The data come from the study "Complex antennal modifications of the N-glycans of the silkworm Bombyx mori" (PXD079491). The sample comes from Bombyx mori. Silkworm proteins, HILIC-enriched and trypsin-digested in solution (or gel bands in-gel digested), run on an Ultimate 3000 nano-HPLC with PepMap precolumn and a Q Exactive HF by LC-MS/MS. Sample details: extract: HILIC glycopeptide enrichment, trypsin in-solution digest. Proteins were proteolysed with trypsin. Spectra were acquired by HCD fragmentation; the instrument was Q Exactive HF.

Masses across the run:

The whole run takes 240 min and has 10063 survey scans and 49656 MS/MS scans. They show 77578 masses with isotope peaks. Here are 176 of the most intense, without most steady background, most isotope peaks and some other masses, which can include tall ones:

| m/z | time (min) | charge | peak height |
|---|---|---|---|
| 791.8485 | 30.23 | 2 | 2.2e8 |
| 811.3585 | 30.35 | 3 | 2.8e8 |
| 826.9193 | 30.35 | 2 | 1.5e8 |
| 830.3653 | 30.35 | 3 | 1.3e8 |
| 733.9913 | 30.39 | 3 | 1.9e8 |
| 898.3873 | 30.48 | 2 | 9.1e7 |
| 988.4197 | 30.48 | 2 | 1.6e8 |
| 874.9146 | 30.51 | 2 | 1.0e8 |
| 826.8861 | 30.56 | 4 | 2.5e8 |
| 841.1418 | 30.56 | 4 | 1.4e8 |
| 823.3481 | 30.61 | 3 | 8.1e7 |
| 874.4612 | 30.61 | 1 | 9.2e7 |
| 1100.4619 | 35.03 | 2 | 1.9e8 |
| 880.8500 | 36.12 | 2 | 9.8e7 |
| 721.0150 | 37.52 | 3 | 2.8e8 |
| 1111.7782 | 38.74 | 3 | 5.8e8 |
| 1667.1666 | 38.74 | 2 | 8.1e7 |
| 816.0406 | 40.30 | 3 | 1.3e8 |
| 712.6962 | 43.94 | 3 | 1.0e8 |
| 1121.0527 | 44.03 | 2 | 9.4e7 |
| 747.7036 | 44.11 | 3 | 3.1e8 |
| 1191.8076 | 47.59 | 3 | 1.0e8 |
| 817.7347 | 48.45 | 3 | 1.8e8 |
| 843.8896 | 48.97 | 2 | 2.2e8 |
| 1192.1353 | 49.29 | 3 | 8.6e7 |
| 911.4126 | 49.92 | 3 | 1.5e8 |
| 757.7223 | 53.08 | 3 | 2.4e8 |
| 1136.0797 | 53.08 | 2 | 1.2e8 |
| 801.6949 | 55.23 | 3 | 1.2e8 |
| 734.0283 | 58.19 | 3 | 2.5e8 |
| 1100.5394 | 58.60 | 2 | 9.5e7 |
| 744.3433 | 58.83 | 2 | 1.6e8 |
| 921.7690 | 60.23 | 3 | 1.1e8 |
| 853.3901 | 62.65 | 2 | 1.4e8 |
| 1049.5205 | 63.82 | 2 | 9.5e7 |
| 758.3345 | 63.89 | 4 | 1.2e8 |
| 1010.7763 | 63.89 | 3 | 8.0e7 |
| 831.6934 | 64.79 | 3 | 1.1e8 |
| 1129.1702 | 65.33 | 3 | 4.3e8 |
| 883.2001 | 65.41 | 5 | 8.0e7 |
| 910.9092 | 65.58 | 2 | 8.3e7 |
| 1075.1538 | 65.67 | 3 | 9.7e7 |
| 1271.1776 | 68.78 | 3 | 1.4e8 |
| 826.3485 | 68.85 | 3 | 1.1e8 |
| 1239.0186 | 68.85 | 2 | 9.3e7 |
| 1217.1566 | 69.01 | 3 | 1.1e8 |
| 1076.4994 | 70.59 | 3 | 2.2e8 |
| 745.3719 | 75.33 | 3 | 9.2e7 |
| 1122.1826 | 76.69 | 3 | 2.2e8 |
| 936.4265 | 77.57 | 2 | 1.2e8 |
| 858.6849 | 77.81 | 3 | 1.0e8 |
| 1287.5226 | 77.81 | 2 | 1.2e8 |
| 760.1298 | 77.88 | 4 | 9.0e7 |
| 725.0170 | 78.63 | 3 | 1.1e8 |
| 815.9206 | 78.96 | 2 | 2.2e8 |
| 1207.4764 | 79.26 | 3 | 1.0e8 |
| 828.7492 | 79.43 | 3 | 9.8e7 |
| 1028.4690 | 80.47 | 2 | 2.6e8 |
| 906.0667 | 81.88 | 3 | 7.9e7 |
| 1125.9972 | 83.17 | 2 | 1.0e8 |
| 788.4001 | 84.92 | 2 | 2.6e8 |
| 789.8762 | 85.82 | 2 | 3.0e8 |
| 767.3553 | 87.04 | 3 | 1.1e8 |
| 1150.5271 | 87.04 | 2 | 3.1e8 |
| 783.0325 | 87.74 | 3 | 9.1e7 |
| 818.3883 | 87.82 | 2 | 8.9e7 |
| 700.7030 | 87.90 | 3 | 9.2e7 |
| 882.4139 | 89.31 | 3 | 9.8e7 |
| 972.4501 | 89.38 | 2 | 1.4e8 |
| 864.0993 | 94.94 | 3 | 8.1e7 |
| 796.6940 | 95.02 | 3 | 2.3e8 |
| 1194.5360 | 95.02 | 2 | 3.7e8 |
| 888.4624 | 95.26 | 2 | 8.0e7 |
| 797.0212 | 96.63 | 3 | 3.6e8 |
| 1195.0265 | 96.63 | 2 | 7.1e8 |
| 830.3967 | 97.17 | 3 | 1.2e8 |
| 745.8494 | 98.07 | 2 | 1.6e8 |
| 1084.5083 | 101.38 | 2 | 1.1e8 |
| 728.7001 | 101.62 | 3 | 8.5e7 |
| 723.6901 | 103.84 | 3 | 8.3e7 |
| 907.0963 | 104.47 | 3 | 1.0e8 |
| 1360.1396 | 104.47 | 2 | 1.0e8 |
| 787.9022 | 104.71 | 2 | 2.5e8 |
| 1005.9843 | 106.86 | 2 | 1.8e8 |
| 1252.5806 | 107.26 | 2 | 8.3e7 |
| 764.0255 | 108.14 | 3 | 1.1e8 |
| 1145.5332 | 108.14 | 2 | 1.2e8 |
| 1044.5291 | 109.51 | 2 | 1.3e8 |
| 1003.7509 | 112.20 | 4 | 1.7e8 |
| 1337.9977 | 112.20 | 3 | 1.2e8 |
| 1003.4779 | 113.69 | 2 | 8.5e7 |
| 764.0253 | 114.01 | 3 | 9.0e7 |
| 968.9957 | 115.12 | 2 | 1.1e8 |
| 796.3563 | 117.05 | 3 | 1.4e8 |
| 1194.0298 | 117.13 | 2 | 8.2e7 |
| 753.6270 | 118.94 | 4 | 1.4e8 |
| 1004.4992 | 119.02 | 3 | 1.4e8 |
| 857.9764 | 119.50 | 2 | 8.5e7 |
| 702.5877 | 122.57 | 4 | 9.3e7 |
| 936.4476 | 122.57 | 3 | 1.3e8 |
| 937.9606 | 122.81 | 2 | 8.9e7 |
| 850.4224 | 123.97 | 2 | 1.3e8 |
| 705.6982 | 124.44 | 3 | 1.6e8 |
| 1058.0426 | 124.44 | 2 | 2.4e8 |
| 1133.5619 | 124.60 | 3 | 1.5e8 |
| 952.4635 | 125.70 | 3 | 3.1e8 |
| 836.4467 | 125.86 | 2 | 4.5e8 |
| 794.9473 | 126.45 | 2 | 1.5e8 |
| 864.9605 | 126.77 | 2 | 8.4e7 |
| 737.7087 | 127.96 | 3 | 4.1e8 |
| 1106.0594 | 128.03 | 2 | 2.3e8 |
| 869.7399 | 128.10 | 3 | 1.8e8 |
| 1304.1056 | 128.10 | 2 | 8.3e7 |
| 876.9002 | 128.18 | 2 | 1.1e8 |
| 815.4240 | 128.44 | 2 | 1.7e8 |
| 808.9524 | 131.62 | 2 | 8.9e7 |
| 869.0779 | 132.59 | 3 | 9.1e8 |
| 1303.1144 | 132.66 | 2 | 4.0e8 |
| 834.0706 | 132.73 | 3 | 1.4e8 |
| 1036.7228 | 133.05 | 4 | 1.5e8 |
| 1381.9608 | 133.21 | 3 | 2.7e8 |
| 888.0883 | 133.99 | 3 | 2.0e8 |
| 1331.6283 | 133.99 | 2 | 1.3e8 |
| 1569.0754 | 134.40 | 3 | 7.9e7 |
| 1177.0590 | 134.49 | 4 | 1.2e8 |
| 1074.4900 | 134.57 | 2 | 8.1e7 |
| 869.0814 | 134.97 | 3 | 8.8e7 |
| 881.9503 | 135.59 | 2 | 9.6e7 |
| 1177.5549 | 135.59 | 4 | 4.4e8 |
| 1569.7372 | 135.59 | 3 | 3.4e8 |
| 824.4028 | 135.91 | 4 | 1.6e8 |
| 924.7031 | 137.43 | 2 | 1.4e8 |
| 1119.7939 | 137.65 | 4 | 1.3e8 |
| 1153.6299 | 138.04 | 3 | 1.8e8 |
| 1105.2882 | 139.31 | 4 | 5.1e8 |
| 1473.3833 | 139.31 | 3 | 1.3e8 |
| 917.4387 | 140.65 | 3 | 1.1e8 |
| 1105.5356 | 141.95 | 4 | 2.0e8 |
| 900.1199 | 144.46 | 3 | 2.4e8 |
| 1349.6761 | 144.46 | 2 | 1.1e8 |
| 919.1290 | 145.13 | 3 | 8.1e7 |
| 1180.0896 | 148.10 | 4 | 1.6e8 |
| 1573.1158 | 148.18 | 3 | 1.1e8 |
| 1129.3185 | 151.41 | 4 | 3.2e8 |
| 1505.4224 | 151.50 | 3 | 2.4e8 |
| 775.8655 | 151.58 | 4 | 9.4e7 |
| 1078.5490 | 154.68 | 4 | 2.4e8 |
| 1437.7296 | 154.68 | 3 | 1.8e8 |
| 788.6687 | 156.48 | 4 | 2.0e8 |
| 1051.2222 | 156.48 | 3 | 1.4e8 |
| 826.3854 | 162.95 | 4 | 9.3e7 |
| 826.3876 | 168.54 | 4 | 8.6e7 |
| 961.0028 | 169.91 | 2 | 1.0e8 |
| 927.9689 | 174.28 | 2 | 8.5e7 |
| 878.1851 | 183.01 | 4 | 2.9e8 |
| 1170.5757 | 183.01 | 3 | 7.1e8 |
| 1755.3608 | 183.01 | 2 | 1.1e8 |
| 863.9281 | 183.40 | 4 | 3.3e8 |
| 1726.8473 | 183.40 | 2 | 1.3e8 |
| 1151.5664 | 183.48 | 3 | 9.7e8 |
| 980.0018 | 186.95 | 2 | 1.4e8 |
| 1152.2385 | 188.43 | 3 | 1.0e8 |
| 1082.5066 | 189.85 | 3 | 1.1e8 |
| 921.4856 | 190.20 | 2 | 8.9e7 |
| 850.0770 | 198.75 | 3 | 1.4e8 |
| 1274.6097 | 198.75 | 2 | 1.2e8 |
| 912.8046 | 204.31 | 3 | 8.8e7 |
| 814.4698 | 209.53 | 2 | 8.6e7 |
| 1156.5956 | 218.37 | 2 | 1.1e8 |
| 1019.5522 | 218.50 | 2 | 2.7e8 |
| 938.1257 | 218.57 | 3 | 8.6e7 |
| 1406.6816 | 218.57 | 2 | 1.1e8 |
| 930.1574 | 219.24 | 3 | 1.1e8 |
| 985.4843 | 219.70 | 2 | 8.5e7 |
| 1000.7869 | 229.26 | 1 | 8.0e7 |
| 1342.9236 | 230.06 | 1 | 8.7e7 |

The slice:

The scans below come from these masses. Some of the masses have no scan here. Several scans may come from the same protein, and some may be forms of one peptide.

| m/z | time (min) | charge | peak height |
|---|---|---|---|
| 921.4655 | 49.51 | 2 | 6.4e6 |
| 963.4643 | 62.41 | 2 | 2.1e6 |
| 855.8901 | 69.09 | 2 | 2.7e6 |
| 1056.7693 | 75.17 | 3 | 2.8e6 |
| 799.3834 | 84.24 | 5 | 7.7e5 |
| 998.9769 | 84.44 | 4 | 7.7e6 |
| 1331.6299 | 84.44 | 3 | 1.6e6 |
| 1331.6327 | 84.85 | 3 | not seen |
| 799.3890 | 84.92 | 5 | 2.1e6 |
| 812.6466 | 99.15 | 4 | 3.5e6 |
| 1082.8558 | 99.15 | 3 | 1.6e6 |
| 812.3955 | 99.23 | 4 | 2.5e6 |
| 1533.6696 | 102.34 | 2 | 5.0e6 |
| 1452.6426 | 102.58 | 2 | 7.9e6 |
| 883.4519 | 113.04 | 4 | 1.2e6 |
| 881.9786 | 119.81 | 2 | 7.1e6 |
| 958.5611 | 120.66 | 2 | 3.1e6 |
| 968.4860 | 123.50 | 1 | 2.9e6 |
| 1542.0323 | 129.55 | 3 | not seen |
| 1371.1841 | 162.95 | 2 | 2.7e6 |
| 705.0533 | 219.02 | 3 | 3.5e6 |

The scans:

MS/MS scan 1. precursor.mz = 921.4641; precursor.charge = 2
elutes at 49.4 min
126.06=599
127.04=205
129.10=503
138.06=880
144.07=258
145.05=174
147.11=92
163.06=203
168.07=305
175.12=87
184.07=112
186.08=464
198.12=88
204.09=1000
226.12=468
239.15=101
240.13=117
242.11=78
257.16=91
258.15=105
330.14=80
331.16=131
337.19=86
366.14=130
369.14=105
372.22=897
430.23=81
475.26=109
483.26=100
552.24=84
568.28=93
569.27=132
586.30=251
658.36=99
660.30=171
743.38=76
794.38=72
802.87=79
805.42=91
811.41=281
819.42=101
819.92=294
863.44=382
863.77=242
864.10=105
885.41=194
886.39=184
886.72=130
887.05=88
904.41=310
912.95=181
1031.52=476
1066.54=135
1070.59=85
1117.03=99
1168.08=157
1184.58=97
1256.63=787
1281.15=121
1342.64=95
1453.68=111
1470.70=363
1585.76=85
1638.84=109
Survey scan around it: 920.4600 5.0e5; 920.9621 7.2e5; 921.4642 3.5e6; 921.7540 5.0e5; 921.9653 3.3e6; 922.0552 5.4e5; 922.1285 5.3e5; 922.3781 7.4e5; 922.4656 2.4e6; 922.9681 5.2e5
Proposed peptides: {"KQNSQPQPEFSAQPQK": 0.99}
Protein: Uncharacterized protein (A0A8R2DPL2)
Annotated peaks:
y1-H2O 129.10
y1 147.11
b2-H2O 239.15
b2-NH3 240.13
b2 257.16
y2-NH3 258.15
internal QNS 330.14
y3 372.22
y4-NH3 483.26
b5-H2O 568.28
b5-NH3 569.27
b5 586.30
y6 658.36
internal PEFSAQ 660.30
b7-NH3 794.38
y7 805.42
b7 811.41
precursor-NH3²⁺ 912.95
y9 1031.52
y11 1256.63
b12 1342.64
b13-NH3 1453.68
b13 1470.70
y14 1585.76

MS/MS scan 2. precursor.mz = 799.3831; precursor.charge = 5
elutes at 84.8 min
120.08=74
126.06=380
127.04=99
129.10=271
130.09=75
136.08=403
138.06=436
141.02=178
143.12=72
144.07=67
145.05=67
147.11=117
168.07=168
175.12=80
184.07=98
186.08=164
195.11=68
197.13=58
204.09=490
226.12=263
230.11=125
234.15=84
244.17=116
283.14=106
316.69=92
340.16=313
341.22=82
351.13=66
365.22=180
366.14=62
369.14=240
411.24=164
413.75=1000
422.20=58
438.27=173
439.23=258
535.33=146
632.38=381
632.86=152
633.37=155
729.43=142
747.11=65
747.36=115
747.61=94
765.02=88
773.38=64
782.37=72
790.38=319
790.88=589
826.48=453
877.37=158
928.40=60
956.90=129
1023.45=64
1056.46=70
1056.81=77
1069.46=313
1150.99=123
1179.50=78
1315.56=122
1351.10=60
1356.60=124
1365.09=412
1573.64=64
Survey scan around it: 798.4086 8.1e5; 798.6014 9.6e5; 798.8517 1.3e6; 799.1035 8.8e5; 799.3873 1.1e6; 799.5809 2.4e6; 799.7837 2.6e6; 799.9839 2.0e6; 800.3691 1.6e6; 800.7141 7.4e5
Proposed peptides: {"SAED(+14.02)HEQANYGGYHPQGGPQYGSQGVPQGGVPPPPPPPK": 0.15, "SAEDHE(+14.02)QANYGGYHPQGGPQYGSQGVPQGGVPPPPPPPK": 0.10, "SAE(+14.02)DHEQANYGGYHPQGGPQYGSQGVPQGGVPPPPPPPK": 0.10}
Too few site-determining ions to place the modification firmly.
Protein: Uncharacterized protein (A0A8R2DPL2), if the peptide is right
Annotated peaks (first sequence):
y1-H2O 129.10
y1-NH3 130.09
imm(Y) 136.08
y1 147.11
internal PP 195.11
internal VP 197.13
internal PQ 226.12
y2 244.17
internal PQG 283.14
y6²⁺ 316.69
internal PQGG 340.16
y3 341.22
y7²⁺ 365.22
y8²⁺ 413.75
y4 438.27
internal PQGGV 439.23
y5 535.33
y6 632.38
y13²⁺ 632.86
y7 729.43
y8 826.48
b25³⁺ 877.37
b18²⁺ 956.90
b30³⁺ 1023.45
b31³⁺ 1056.46
b20²⁺ 1069.46
b21²⁺ 1150.99
b22²⁺ 1179.50
b25²⁺ 1315.56
b26²⁺ 1365.09
b14 1573.64

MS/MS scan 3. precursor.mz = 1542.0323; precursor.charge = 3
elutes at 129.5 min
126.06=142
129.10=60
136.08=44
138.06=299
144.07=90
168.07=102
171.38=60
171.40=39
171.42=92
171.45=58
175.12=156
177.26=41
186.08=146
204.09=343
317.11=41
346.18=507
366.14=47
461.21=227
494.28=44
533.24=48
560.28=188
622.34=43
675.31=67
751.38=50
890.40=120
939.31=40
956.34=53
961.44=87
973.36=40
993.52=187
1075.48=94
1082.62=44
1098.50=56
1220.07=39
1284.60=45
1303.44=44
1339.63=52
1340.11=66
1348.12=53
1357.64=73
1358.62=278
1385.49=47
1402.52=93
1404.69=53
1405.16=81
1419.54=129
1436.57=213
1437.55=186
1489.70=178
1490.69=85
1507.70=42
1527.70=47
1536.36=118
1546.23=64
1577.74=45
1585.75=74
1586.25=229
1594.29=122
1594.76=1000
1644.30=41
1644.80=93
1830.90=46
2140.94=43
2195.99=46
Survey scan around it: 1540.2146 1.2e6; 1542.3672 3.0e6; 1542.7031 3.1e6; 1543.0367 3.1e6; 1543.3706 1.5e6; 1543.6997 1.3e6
Proposed peptides: {"SNDANNNNENSYVPPWIQENKPQQQNNQPWNASQDVN(+0.98)GNR": 0.85}
Protein: Uncharacterized protein (A0A8R2DPL2)
Annotated peaks:
imm(Y) 136.08
y1 175.12
b3 317.11
y3 346.18
y4 461.21
internal PPWI 494.28
y5 560.28
internal PPWIQ 622.34
y6 675.31
internal PPWIQE 751.38
y8 890.40
b9-NH3 956.34
y9 961.44
b9 973.36
y10 1075.48
y19²⁺ 1098.50
y23²⁺ 1348.12
y12 1358.62
b13-NH3 1419.54
b13 1436.57
precursor-NH3³⁺ 1536.36
y26²⁺ 1546.23
y27-H2O²⁺ 1585.75
y27-NH3²⁺ 1586.25
y27²⁺ 1594.76
y28²⁺ 1644.30
y28²⁺ 13C 1644.80
y19 2195.99

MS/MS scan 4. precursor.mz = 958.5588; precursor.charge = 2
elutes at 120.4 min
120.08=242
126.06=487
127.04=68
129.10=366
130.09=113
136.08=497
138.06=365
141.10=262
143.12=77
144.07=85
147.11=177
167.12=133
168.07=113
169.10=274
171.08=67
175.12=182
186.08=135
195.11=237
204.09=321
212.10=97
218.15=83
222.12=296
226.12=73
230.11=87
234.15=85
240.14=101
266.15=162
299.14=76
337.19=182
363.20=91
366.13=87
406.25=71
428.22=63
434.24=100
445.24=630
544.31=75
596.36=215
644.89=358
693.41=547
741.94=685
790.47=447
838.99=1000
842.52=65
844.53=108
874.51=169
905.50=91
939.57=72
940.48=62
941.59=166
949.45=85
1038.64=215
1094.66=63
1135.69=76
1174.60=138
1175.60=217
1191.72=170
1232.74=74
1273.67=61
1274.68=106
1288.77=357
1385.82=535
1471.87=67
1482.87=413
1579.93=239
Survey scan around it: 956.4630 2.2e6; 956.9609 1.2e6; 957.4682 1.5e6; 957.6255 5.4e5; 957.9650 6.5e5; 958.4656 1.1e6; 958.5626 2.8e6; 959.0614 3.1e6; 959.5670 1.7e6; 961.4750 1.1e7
Proposed peptides: {"APAPPPPPPPIVIQVPNSK": 0.99}
Protein: Uncharacterized protein (A0A8R2DPL2)
Annotated peaks:
y1-H2O 129.10
y1-NH3 130.09
a2 141.10
y1 147.11
internal PP-CO 167.12
b2 169.10
internal PP 195.11
internal PN 212.10
b3-H2O 222.12
y2 234.15
b3 240.14
internal PAP 266.15
internal PNS 299.14
b4 337.19
internal PAPP 363.20
a5 406.25
y4-NH3 428.22
b5 434.24
y4 445.24
y5 544.31
y11²⁺ 596.36
y12²⁺ 644.89
y13²⁺ 693.41
y14²⁺ 741.94
y15²⁺ 790.47
y16²⁺ 838.99
y17²⁺ 874.51
y10 1094.66
y11 1191.72
y12 1288.77
y13 1385.82
b15 1471.87
y14 1482.87
y15 1579.93

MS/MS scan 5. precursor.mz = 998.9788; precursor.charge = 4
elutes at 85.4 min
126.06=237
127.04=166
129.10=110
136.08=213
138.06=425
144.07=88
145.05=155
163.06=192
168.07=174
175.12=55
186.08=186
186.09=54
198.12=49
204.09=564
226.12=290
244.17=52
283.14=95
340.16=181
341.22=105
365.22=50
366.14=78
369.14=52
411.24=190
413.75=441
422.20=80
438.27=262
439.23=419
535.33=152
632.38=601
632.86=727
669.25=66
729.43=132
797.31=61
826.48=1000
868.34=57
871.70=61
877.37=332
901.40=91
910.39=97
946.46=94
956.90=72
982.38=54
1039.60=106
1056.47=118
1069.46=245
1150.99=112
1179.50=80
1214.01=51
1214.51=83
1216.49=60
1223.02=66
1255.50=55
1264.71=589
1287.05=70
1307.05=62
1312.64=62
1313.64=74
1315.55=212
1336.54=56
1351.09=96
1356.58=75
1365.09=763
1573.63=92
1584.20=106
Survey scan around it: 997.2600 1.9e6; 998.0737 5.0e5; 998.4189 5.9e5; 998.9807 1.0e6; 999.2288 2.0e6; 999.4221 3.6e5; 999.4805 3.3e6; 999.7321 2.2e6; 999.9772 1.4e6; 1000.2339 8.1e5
Proposed peptides: unknown

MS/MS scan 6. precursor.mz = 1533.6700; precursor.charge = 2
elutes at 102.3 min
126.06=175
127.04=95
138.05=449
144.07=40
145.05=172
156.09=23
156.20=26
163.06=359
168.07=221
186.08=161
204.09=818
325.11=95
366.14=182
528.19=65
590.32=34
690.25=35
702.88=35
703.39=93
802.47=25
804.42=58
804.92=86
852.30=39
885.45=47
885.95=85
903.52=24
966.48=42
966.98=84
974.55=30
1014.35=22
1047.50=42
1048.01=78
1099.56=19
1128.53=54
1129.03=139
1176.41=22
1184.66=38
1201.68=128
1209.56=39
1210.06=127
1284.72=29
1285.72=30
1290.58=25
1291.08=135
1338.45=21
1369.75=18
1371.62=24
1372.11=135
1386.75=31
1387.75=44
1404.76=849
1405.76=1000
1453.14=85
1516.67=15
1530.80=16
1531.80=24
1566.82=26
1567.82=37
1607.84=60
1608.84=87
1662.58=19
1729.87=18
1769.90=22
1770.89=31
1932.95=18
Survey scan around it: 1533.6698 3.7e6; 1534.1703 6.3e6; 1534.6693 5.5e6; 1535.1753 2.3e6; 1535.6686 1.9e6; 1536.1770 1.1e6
Proposed peptides: {"IN(+1864.63)ATVLNEISK": 0.90}
Protein: Integrin alpha-PS2 (A0A8R2QUN7)
Annotated peaks:
oxonium HexNAc fragment 138.05
oxonium HexNAc fragment 144.07
oxonium HexNAc-2H2O 168.07
oxonium HexNAc-H2O 186.08
oxonium HexNAc 204.09
oxonium HexHexNAc 366.14
oxonium Hex2HexNAc 528.19
y5 590.32
Y1²⁺ 702.88
y6 703.39
y7 802.47
Y2²⁺ 804.42
Y2²⁺ 13C 804.92
Y3²⁺ 885.45
Y3²⁺ 13C 885.95
y8 903.52
Y4²⁺ 966.48
Y4²⁺ 13C 966.98
y9 974.55
Y5²⁺ 1047.50
Y5²⁺ 13C 1048.01
Y0 1201.68
Y1 1404.76
Y1 13C 1405.76
Y2 1607.84
Y2 13C 1608.84
Y3 1769.90
Y3 13C 1770.89

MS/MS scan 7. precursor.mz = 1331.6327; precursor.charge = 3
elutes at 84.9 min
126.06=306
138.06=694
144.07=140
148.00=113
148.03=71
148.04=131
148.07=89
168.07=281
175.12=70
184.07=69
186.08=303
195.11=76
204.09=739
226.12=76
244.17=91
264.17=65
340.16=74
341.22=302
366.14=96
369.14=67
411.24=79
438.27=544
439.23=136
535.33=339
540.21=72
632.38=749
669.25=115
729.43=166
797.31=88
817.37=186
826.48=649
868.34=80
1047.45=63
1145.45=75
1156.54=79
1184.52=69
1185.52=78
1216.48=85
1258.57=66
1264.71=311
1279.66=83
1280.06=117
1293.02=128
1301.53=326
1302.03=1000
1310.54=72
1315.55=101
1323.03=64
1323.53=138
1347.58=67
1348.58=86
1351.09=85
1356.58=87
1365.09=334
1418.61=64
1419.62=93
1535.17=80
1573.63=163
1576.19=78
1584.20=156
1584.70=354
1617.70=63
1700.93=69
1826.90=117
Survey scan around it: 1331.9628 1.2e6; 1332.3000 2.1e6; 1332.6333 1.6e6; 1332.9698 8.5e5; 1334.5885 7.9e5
Proposed peptides: unassigned

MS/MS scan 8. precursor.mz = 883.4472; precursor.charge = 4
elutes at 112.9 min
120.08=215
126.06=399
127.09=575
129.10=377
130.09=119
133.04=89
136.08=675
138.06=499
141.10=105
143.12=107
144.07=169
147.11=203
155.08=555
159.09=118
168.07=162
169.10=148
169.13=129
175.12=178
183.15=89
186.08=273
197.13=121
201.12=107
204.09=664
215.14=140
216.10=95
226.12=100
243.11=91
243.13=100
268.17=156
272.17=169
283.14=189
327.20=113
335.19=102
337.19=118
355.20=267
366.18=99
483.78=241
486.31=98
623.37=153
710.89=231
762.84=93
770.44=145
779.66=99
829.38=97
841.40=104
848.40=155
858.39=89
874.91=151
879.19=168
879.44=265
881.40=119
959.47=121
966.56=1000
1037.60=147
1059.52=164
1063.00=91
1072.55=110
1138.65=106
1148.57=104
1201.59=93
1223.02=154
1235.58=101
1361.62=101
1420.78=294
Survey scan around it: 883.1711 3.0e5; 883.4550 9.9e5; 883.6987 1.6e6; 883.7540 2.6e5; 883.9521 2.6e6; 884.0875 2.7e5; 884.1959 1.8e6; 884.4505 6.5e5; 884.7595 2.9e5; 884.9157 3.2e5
Proposed peptides: {"GPLSPNNAPHYSPGYQNQSTPANTAPVFHTLPR": 0.90}
Protein: Uncharacterized protein (A0A8R2DPL2)
Annotated peaks:
imm(F) 120.08
a2 127.09
imm(Y) 136.08
internal AP-CO 141.10
b2 155.08
internal AP 169.10
internal PV-CO 169.13
y1 175.12
internal PV 197.13
internal LS 201.12
internal TL 215.14
internal QS 216.10
internal QN 243.11
b3 268.17
y2 272.17
internal NAP 283.14
a4 327.20
b4-H2O 337.19
b4 355.20
y8²⁺ 483.78
y4 486.31
y5 623.37
y13²⁺ 710.89
y6 770.44
precursor-NH3⁴⁺ 879.19
precursor-NH3⁴⁺ 13C 879.44
y8 966.56
y9 1037.60
y29³⁺ 1059.52
y10 1138.65
b12 1235.58
y13 1420.78

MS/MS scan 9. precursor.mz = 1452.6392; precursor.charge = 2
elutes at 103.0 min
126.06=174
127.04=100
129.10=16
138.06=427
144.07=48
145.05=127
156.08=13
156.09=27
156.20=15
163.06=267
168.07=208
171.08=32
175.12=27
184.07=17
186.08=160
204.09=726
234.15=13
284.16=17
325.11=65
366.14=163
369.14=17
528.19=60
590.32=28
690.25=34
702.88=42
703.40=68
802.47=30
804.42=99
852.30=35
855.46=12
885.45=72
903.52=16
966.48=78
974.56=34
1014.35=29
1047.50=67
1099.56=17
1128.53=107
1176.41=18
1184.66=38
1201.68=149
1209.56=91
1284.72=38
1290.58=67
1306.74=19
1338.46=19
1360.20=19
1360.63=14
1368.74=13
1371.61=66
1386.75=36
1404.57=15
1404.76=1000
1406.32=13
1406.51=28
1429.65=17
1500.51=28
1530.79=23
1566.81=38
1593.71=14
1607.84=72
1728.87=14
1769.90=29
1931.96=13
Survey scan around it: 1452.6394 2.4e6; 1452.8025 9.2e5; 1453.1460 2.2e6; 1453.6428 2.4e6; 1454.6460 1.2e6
Proposed peptides: {"IN(+1702.58)ATVLNEISK": 0.90}
Protein: Integrin alpha-PS2 (A0A8R2QUN7)
Annotated peaks:
y1-H2O 129.10
oxonium HexNAc fragment 138.06
oxonium HexNAc fragment 144.07
oxonium HexNAc-2H2O 168.07
oxonium HexNAc-H2O 186.08
oxonium HexNAc 204.09
y2 234.15
oxonium HexHexNAc 366.14
oxonium Hex2HexNAc 528.19
y5 590.32
Y1²⁺ 702.88
y6 703.40
y7 802.47
Y2²⁺ 804.42
b8 855.46
Y3²⁺ 885.45
y8 903.52
Y4²⁺ 966.48
y9 974.56
Y5²⁺ 1047.50
Y0 1201.68
Y1 1404.76
Y2 1607.84
Y3 1769.90
Y4 1931.96

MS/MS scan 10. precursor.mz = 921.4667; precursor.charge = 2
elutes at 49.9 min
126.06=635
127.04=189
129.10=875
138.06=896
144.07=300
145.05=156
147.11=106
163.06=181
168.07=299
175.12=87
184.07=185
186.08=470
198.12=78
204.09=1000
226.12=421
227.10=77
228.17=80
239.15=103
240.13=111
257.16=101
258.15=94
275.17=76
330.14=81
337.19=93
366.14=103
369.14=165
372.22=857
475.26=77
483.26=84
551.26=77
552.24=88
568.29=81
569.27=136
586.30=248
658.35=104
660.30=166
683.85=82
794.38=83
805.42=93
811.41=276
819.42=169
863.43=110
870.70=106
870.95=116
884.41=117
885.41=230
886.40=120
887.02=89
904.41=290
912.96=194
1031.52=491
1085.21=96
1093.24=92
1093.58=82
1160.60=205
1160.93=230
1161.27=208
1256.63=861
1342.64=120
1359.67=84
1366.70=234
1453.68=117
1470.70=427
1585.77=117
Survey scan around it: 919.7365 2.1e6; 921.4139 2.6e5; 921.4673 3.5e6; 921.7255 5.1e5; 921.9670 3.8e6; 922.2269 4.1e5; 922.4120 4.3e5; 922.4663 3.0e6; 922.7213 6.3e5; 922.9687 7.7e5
Same precursor as scan 1. Shared peaks include scan 1's b13, y1, y3, y6, y7, y9, y11 and y14.
Proposed peptides: {"KQNSQPQPEFSAQPQK": 0.99}
Protein: Uncharacterized protein (A0A8R2DPL2)
Annotated peaks:
y1-H2O 129.10
y1 147.11
b2-H2O 239.15
b2-NH3 240.13
b2 257.16
y2-NH3 258.15
y2 275.17
internal QNS 330.14
y3 372.22
y4-NH3 483.26
b5-H2O 568.29
b5-NH3 569.27
b5 586.30
y6 658.35
internal PEFSAQ 660.30
b7-NH3 794.38
y7 805.42
b7 811.41
precursor-NH3²⁺ 912.96
y9 1031.52
y11 1256.63
b12 1342.64
b13-NH3 1453.68
b13 1470.70
y14 1585.77

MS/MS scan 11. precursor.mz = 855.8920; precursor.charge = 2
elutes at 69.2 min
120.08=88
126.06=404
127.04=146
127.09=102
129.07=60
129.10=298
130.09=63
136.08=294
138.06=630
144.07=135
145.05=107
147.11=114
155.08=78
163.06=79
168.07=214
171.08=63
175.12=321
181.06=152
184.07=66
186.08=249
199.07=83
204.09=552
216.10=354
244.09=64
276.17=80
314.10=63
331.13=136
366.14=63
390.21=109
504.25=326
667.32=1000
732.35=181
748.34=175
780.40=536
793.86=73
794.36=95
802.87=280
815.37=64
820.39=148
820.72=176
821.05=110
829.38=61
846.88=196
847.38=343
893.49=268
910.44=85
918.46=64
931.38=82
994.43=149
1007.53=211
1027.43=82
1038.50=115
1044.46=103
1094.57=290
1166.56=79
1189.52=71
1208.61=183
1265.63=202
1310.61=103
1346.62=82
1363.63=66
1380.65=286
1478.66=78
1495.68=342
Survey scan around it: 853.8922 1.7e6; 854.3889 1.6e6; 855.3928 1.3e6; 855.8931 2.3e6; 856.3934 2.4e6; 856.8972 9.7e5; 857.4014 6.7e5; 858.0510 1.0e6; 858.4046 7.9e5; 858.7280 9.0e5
Proposed peptides: {"SQDN(+0.98)GNSNLIYNNTR": 0.99}
Protein: Uncharacterized protein (A0A8R2DPL2)
Annotated peaks:
imm(Y) 136.08
y1 175.12
b2-NH3 199.07
b2 216.10
internal QD 244.09
y2 276.17
b3-NH3 314.10
b3 331.13
y3 390.21
y4 504.25
y5 667.32
y13²⁺ 748.34
y6 780.40
precursor-H2O²⁺ 846.88
precursor-NH3²⁺ 847.38
y7 893.49
b9 931.38
y8 1007.53
b10-NH3 1027.43
b10 1044.46
y9 1094.57
b11-H2O 1189.52
y10 1208.61
y11 1265.63
y12-NH3 1363.63
y12 1380.65
y13-NH3 1478.66
y13 1495.68

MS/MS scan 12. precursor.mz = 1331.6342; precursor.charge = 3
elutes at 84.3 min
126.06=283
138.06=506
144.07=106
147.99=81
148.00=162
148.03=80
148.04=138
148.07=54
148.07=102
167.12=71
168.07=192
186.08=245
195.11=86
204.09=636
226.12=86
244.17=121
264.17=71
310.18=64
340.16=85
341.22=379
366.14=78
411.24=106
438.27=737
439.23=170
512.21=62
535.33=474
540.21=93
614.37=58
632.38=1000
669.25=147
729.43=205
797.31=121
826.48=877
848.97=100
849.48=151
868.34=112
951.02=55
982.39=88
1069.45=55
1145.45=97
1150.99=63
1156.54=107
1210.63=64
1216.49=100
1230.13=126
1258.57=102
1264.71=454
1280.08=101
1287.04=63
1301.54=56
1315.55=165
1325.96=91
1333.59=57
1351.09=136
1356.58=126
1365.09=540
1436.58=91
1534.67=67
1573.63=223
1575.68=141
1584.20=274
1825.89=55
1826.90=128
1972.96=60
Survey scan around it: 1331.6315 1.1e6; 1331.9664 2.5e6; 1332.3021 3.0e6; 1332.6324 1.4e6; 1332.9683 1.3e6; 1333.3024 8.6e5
Proposed peptides: none found

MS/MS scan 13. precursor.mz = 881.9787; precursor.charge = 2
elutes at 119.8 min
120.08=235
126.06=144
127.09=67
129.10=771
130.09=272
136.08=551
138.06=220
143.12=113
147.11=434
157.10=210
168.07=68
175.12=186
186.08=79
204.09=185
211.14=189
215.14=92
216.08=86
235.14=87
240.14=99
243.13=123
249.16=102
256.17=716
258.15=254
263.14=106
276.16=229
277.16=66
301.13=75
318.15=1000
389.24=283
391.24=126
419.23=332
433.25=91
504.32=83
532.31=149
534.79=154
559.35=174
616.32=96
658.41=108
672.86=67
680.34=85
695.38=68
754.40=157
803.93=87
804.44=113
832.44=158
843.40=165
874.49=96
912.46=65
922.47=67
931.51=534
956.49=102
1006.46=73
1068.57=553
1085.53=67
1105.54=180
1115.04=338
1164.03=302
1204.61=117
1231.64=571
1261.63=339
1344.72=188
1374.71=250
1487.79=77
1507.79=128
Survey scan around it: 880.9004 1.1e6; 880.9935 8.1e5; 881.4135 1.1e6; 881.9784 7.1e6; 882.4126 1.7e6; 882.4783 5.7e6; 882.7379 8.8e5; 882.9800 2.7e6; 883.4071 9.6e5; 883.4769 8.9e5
Proposed peptides: {"GVVYIYHGSEVGILEK": 0.99}
Protein: Integrin alpha-PS2 (A0A8R2QUN7)
Annotated peaks:
a2 129.10
y1-NH3 130.09
imm(Y) 136.08
y1 147.11
b2 157.10
internal LE-CO 215.14
internal VY-CO 235.14
internal LE 243.13
internal YI-CO 249.16
b3 256.17
y2-H2O 258.15
internal VY 263.14
y2 276.16
internal YI 277.16
internal YH 301.13
y3 389.24
a4 391.24
b4 419.23
a5 504.32
b5 532.31
y10²⁺ 534.79
y5 559.35
y11²⁺ 616.32
y6 658.41
y12²⁺ 672.86
b6 695.38
y13²⁺ 754.40
y14²⁺ 803.93
a7 804.44
b7 832.44
y8 874.49
y9 931.51
y10 1068.57
b10 1105.54
b11 1204.61
y11 1231.64
b12 1261.63
y12 1344.72
b13 1374.71
b14 1487.79
y13 1507.79

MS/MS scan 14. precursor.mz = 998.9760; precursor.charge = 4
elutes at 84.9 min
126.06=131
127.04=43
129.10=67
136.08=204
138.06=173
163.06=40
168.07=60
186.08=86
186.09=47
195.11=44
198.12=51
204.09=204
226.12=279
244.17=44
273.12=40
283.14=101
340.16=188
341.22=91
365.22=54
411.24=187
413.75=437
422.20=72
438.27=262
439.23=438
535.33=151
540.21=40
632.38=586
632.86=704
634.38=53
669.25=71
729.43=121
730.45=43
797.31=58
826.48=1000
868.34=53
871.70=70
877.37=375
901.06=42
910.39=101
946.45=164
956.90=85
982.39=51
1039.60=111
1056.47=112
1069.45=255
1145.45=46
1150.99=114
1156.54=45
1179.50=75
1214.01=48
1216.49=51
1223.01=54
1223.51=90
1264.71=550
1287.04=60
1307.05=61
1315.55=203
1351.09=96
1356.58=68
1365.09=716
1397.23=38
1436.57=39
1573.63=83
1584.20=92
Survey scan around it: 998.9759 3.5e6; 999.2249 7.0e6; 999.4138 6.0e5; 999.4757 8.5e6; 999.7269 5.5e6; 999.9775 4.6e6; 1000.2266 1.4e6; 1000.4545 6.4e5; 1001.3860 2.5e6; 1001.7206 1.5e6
Proposed peptides: unassigned

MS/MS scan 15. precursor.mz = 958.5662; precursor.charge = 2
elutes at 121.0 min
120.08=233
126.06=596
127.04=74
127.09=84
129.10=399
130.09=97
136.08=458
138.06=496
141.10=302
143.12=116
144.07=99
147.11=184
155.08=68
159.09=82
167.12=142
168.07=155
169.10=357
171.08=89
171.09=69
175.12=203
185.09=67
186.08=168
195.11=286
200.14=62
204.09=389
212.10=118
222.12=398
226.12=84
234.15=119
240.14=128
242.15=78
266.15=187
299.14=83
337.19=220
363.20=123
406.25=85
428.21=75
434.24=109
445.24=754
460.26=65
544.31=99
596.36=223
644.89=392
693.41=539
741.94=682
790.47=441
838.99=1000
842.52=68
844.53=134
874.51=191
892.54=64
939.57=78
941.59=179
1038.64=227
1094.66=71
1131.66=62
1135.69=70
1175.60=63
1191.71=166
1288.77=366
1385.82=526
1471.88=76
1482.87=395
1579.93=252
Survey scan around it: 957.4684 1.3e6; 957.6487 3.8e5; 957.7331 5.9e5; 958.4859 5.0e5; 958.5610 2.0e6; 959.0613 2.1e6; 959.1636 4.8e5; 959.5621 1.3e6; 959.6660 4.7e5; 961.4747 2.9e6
The same precursor as scan 4. Shared peaks include scan 4's y13, y13²⁺, y14, y14²⁺, y15, y15²⁺, y16²⁺ and y17²⁺.
Proposed peptides: {"APAPPPPPPPIVIQVPNSK": 0.99}
Protein: Uncharacterized protein (A0A8R2DPL2)
Annotated peaks:
y1-H2O 129.10
y1-NH3 130.09
a2 141.10
y1 147.11
internal PP-CO 167.12
b2 169.10
internal PP 195.11
internal PN 212.10
b3-H2O 222.12
y2 234.15
b3 240.14
internal IQ 242.15
internal PAP 266.15
internal PNS 299.14
b4 337.19
internal PAPP 363.20
a5 406.25
y4-NH3 428.21
b5 434.24
y4 445.24
internal PAPPP 460.26
y5 544.31
y11²⁺ 596.36
y12²⁺ 644.89
y13²⁺ 693.41
y14²⁺ 741.94
y15²⁺ 790.47
y16²⁺ 838.99
y17²⁺ 874.51
y10 1094.66
b12 1131.66
y11 1191.71
y12 1288.77
y13 1385.82
b15 1471.88
y14 1482.87
y15 1579.93

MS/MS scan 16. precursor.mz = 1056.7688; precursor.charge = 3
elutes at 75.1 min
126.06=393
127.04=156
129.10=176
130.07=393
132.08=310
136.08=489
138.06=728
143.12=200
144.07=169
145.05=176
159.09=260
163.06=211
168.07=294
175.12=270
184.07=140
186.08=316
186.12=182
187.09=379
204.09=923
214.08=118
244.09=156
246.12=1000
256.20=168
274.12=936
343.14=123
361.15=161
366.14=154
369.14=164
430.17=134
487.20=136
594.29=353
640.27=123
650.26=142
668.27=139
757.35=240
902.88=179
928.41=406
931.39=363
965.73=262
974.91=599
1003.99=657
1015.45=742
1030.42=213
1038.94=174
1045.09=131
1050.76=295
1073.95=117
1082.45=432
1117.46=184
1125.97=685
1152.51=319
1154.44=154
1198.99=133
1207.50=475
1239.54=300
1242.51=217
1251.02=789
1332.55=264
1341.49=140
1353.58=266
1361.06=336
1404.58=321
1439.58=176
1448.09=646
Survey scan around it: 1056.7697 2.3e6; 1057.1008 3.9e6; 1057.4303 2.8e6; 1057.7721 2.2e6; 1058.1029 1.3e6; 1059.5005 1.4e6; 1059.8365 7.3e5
Proposed peptides: {"SWSSGYSYSSQSGGGSSYNSHSGNYGSTSSR": 0.99}
Protein: Integrin alpha-PS2 (A0A8R2QUN7)
Annotated peaks:
imm(Y) 136.08
imm(W) 159.09
y1 175.12
a2 246.12
b2 274.12
b3-H2O 343.14
b3 361.15
b4-H2O 430.17
b5-H2O 487.20
y6 594.29
a6 640.27
b6-H2O 650.26
b6 668.27
y7 757.35
y18²⁺ 902.88
y9 928.41
y19²⁺ 931.39
y29³⁺ 965.73
y20²⁺ 974.91
y10 1015.45
y21-NH3²⁺ 1030.42
y21²⁺ 1038.94
precursor-H2O³⁺ 1050.76
y22-NH3²⁺ 1073.95
y22²⁺ 1082.45
y23-NH3²⁺ 1117.46
y23²⁺ 1125.97
y11 1152.51
y24-NH3²⁺ 1198.99
y24²⁺ 1207.50
y12 1239.54
y25-NH3²⁺ 1242.51
y25²⁺ 1251.02
y26²⁺ 1332.55
y13 1353.58
y27²⁺ 1361.06
y28²⁺ 1404.58
y29-NH3²⁺ 1439.58
y29²⁺ 1448.09

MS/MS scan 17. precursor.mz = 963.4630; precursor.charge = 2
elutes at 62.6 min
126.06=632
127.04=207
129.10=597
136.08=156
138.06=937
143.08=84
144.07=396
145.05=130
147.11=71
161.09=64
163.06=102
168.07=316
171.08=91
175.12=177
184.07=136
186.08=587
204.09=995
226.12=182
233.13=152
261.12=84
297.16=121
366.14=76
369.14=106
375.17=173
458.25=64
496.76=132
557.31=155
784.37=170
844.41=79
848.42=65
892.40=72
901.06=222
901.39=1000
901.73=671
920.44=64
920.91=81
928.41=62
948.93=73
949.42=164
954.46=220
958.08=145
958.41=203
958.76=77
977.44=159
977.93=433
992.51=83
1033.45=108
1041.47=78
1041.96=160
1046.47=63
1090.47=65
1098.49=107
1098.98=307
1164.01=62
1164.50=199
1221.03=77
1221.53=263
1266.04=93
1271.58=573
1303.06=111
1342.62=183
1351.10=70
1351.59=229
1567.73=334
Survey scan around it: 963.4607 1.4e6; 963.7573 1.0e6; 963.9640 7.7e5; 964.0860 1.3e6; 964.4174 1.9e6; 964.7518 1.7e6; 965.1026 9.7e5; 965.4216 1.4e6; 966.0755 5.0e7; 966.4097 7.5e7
Proposed peptides: {"ETKPQAPQSDNNSAPWR": 0.90}
Protein: Uncharacterized protein (A0A8R2DPL2)
Annotated peaks:
y1 175.12
y3 458.25
y14²⁺ 784.37
y7 844.41
y15²⁺ 848.42
precursor-H2O²⁺ 954.46
y9 1046.47
y11 1271.58
y12 1342.62
y14 1567.73

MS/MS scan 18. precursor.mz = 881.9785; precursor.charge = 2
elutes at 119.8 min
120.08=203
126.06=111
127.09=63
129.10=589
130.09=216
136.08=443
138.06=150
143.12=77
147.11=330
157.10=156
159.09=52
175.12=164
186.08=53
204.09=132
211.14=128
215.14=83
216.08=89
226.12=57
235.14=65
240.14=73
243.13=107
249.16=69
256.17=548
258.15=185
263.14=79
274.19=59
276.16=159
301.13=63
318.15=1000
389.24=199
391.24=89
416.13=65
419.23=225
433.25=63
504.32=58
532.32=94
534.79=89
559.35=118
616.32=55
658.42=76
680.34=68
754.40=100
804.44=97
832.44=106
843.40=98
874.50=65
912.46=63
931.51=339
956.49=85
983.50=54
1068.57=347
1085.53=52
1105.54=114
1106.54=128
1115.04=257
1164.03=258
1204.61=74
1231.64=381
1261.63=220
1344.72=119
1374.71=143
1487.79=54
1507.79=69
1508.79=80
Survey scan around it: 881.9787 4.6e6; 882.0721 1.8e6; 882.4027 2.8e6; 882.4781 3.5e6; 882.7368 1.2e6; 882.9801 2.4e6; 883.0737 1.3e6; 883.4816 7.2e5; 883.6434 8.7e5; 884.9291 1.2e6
The same precursor as scan 13 and at about the same time. Shared peaks include scan 13's y9, y10, y10²⁺, y11, y11²⁺, y12, y13 and y13²⁺.
Proposed peptides: {"GVVYIYHGSEVGILEK": 0.99}
Protein: Integrin alpha-PS2 (A0A8R2QUN7)
Annotated peaks:
a2 129.10
y1-NH3 130.09
imm(Y) 136.08
y1 147.11
b2 157.10
internal LE-CO 215.14
internal VY-CO 235.14
internal LE 243.13
b3 256.17
y2-H2O 258.15
internal VY 263.14
y2 276.16
internal YH 301.13
y3 389.24
a4 391.24
b4 419.23
a5 504.32
b5 532.32
y10²⁺ 534.79
y5 559.35
y11²⁺ 616.32
y6 658.42
y13²⁺ 754.40
a7 804.44
b7 832.44
y8 874.50
y9 931.51
y10 1068.57
b10 1105.54
b10 13C 1106.54
b11 1204.61
y11 1231.64
b12 1261.63
y12 1344.72
b13 1374.71
b14 1487.79
y13 1507.79
y13 13C 1508.79

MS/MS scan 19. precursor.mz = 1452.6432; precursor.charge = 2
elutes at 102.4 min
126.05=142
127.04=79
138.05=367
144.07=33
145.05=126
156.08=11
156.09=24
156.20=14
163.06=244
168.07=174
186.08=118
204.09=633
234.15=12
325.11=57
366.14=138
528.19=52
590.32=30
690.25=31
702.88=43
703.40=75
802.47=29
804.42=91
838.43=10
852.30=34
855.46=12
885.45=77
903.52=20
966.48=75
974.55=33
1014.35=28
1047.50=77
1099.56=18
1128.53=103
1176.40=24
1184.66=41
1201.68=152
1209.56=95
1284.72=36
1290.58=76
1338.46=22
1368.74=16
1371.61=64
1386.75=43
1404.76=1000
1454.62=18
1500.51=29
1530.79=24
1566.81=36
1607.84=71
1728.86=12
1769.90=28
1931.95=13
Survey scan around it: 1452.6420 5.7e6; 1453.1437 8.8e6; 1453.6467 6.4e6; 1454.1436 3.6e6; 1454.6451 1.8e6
Proposed peptides: {"IN(+1702.58)ATVLNEISK": 0.90}
Protein: Integrin alpha-PS2 (A0A8R2QUN7)
Annotated peaks:
oxonium HexNAc fragment 138.05
oxonium HexNAc fragment 144.07
oxonium HexNAc-2H2O 168.07
oxonium HexNAc-H2O 186.08
oxonium HexNAc 204.09
y2 234.15
oxonium HexHexNAc 366.14
oxonium Hex2HexNAc 528.19
y5 590.32
Y1²⁺ 702.88
y6 703.40
y7 802.47
Y2²⁺ 804.42
b8-NH3 838.43
b8 855.46
Y3²⁺ 885.45
y8 903.52
Y4²⁺ 966.48
y9 974.55
Y5²⁺ 1047.50
Y0 1201.68
Y1 1404.76
Y2 1607.84
Y3 1769.90
Y4 1931.95

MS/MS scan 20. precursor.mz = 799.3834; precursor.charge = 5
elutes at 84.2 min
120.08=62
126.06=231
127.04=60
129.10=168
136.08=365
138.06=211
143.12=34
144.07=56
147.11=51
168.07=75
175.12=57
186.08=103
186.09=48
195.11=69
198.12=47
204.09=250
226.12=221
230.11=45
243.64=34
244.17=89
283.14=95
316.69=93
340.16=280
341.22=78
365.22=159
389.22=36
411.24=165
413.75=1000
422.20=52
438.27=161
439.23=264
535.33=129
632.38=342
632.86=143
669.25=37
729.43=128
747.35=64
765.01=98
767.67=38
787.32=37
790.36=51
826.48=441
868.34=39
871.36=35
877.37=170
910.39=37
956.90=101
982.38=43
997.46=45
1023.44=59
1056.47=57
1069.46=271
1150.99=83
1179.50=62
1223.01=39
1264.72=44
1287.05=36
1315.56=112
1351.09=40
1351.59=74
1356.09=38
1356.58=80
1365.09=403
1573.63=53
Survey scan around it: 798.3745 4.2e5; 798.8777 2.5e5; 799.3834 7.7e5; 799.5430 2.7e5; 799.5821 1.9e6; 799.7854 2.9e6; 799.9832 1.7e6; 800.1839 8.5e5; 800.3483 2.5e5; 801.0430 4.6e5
Proposed peptides: unknown

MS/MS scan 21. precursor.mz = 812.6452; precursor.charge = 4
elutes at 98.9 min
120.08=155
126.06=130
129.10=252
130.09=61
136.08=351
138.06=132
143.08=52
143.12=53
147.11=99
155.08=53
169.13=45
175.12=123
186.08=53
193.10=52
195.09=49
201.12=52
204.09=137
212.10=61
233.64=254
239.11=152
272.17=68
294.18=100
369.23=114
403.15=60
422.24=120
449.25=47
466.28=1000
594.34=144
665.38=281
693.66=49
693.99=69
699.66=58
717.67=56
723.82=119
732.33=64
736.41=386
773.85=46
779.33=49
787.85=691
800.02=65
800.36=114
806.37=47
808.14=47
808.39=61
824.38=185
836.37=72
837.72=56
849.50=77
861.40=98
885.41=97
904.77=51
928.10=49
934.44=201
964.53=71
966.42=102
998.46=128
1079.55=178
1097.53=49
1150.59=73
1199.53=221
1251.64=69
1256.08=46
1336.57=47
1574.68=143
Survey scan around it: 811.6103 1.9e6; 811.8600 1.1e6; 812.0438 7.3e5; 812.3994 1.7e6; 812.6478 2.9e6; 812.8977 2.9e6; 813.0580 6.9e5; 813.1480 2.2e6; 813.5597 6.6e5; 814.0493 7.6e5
Proposed peptides: {"THNSQFNHPYGYQPPVQTADDIAAQPPPR as its M+1 isotope": 0.99}
Protein: Tetratricopeptide repeat protein 14 homolog (A0A8R2AIW7)
Annotated peaks:
imm(F) 120.08
imm(Y) 136.08
internal AA 143.08
y1 175.12
y4²⁺ 233.64
b2 239.11
y2 272.17
internal PPV 294.18
y3 369.23
internal TADD 403.15
internal QPPV 422.24
y4-NH3 449.25
y4 466.28
y5 594.34
y6 665.38
b18³⁺ 699.66
b12²⁺ 723.82
y7 736.41
b13-NH3²⁺ 779.33
b13²⁺ 787.85
b21³⁺ 800.02
b21³⁺ 13C 800.36
precursor-NH3⁴⁺ 808.14
precursor-NH3⁴⁺ 13C 808.39
b14²⁺ 836.37
b22³⁺ 837.72
y8 849.50
b23³⁺ 861.40
b16²⁺ 934.44
y9 964.53
b8 966.42
b17²⁺ 998.46
y10 1079.55
y11 1150.59
b21²⁺ 1199.53
y12 1251.64
b22²⁺ 1256.08
b13 1574.68

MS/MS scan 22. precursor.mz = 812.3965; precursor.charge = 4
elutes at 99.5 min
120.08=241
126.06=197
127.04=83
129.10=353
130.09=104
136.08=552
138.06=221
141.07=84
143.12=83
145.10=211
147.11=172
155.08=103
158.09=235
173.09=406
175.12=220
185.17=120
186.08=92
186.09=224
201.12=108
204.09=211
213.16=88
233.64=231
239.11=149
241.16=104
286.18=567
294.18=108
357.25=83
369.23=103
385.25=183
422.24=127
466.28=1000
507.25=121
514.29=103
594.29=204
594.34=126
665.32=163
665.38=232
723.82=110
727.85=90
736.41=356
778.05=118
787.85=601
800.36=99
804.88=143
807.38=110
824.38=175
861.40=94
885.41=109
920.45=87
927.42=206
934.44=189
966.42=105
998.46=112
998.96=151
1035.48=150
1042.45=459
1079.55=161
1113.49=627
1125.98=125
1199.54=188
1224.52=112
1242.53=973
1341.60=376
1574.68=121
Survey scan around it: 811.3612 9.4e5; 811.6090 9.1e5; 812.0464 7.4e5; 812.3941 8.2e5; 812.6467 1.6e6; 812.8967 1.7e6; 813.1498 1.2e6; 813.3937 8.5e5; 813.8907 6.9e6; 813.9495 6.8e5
Proposed peptides: {"THNSQFNHPYGYQPPVQTADDIAAQPPPR": 0.99}
Protein: Tetratricopeptide repeat protein 14 homolog (A0A8R2AIW7)
Annotated peaks:
imm(F) 120.08
imm(Y) 136.08
y1-NH3 158.09
y1 175.12
y4²⁺ 233.64
b2 239.11
internal PPV 294.18
y3 369.23
internal QPPV 422.24
y4 466.28
y5 594.34
y6 665.38
b12²⁺ 723.82
y7 736.41
b13²⁺ 787.85
b23³⁺ 861.40
b16²⁺ 934.44
b8 966.42
b17²⁺ 998.46
b17²⁺ 13C 998.96
y10 1079.55
b21²⁺ 1199.54
b13 1574.68

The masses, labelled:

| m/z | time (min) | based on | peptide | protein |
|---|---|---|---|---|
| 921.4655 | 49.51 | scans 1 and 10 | KQNSQPQPEFSAQPQK | Uncharacterized protein (A0A8R2DPL2) |
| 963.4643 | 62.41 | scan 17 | ETKPQAPQSDNNSAPWR | Uncharacterized protein (A0A8R2DPL2) |
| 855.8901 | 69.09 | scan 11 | SQDN(+0.98)GNSNLIYNNTR | Uncharacterized protein (A0A8R2DPL2) |
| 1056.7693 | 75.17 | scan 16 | SWSSGYSYSSQSGGGSSYNSHSGNYGSTSSR | Integrin alpha-PS2 (A0A8R2QUN7) |
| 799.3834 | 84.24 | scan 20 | unknown | - |
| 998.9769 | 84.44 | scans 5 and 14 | unknown | - |
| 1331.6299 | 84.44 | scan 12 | unknown | - |
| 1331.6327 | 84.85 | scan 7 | unknown | - |
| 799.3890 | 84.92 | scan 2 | SAED(+14.02)HEQANYGGYHPQGGPQYGSQGVPQGGVPPPPPPPK (only a guess) | Uncharacterized protein (A0A8R2DPL2), if the peptide is right |
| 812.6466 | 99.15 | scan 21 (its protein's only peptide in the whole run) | THNSQFNHPYGYQPPVQTADDIAAQPPPR as its M+1 isotope | Tetratricopeptide repeat protein 14 homolog (A0A8R2AIW7) (rests on one peptide) |
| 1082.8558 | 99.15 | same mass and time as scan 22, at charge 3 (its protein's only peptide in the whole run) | THNSQFNHPYGYQPPVQTADDIAAQPPPR | Tetratricopeptide repeat protein 14 homolog (A0A8R2AIW7) (rests on one peptide) |
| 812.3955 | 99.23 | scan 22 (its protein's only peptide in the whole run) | THNSQFNHPYGYQPPVQTADDIAAQPPPR | Tetratricopeptide repeat protein 14 homolog (A0A8R2AIW7) (rests on one peptide) |
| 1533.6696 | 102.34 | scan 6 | IN(+1864.63)ATVLNEISK | Integrin alpha-PS2 (A0A8R2QUN7) |
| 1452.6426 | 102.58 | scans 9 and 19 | IN(+1702.58)ATVLNEISK | Integrin alpha-PS2 (A0A8R2QUN7) |
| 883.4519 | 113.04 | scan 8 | GPLSPNNAPHYSPGYQNQSTPANTAPVFHTLPR | Uncharacterized protein (A0A8R2DPL2) |
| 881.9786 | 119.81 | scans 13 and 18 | GVVYIYHGSEVGILEK | Integrin alpha-PS2 (A0A8R2QUN7) |
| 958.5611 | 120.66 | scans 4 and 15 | APAPPPPPPPIVIQVPNSK | Uncharacterized protein (A0A8R2DPL2) |
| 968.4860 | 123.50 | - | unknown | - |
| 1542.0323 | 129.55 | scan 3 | SNDANNNNENSYVPPWIQENKPQQQNNQPWNASQDVN(+0.98)GNR | Uncharacterized protein (A0A8R2DPL2) |
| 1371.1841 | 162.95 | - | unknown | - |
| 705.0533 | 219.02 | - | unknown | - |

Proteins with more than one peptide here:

- Scans 1, 3, 4, 8, 10, 11, 15 and 17: 6 peptides of Uncharacterized protein (A0A8R2DPL2). These scans cover residues 113-131, 310-342, 347-378, 413-452 and 493-508 of its 772 residues. Scan 2 may belong here too.
- Scans 6, 9, 13, 16, 18 and 19: 3 peptides of Integrin alpha-PS2 (A0A8R2QUN7). These scans cover residues 422-437, 1314-1344 and 1399-1409 of its 1508 residues.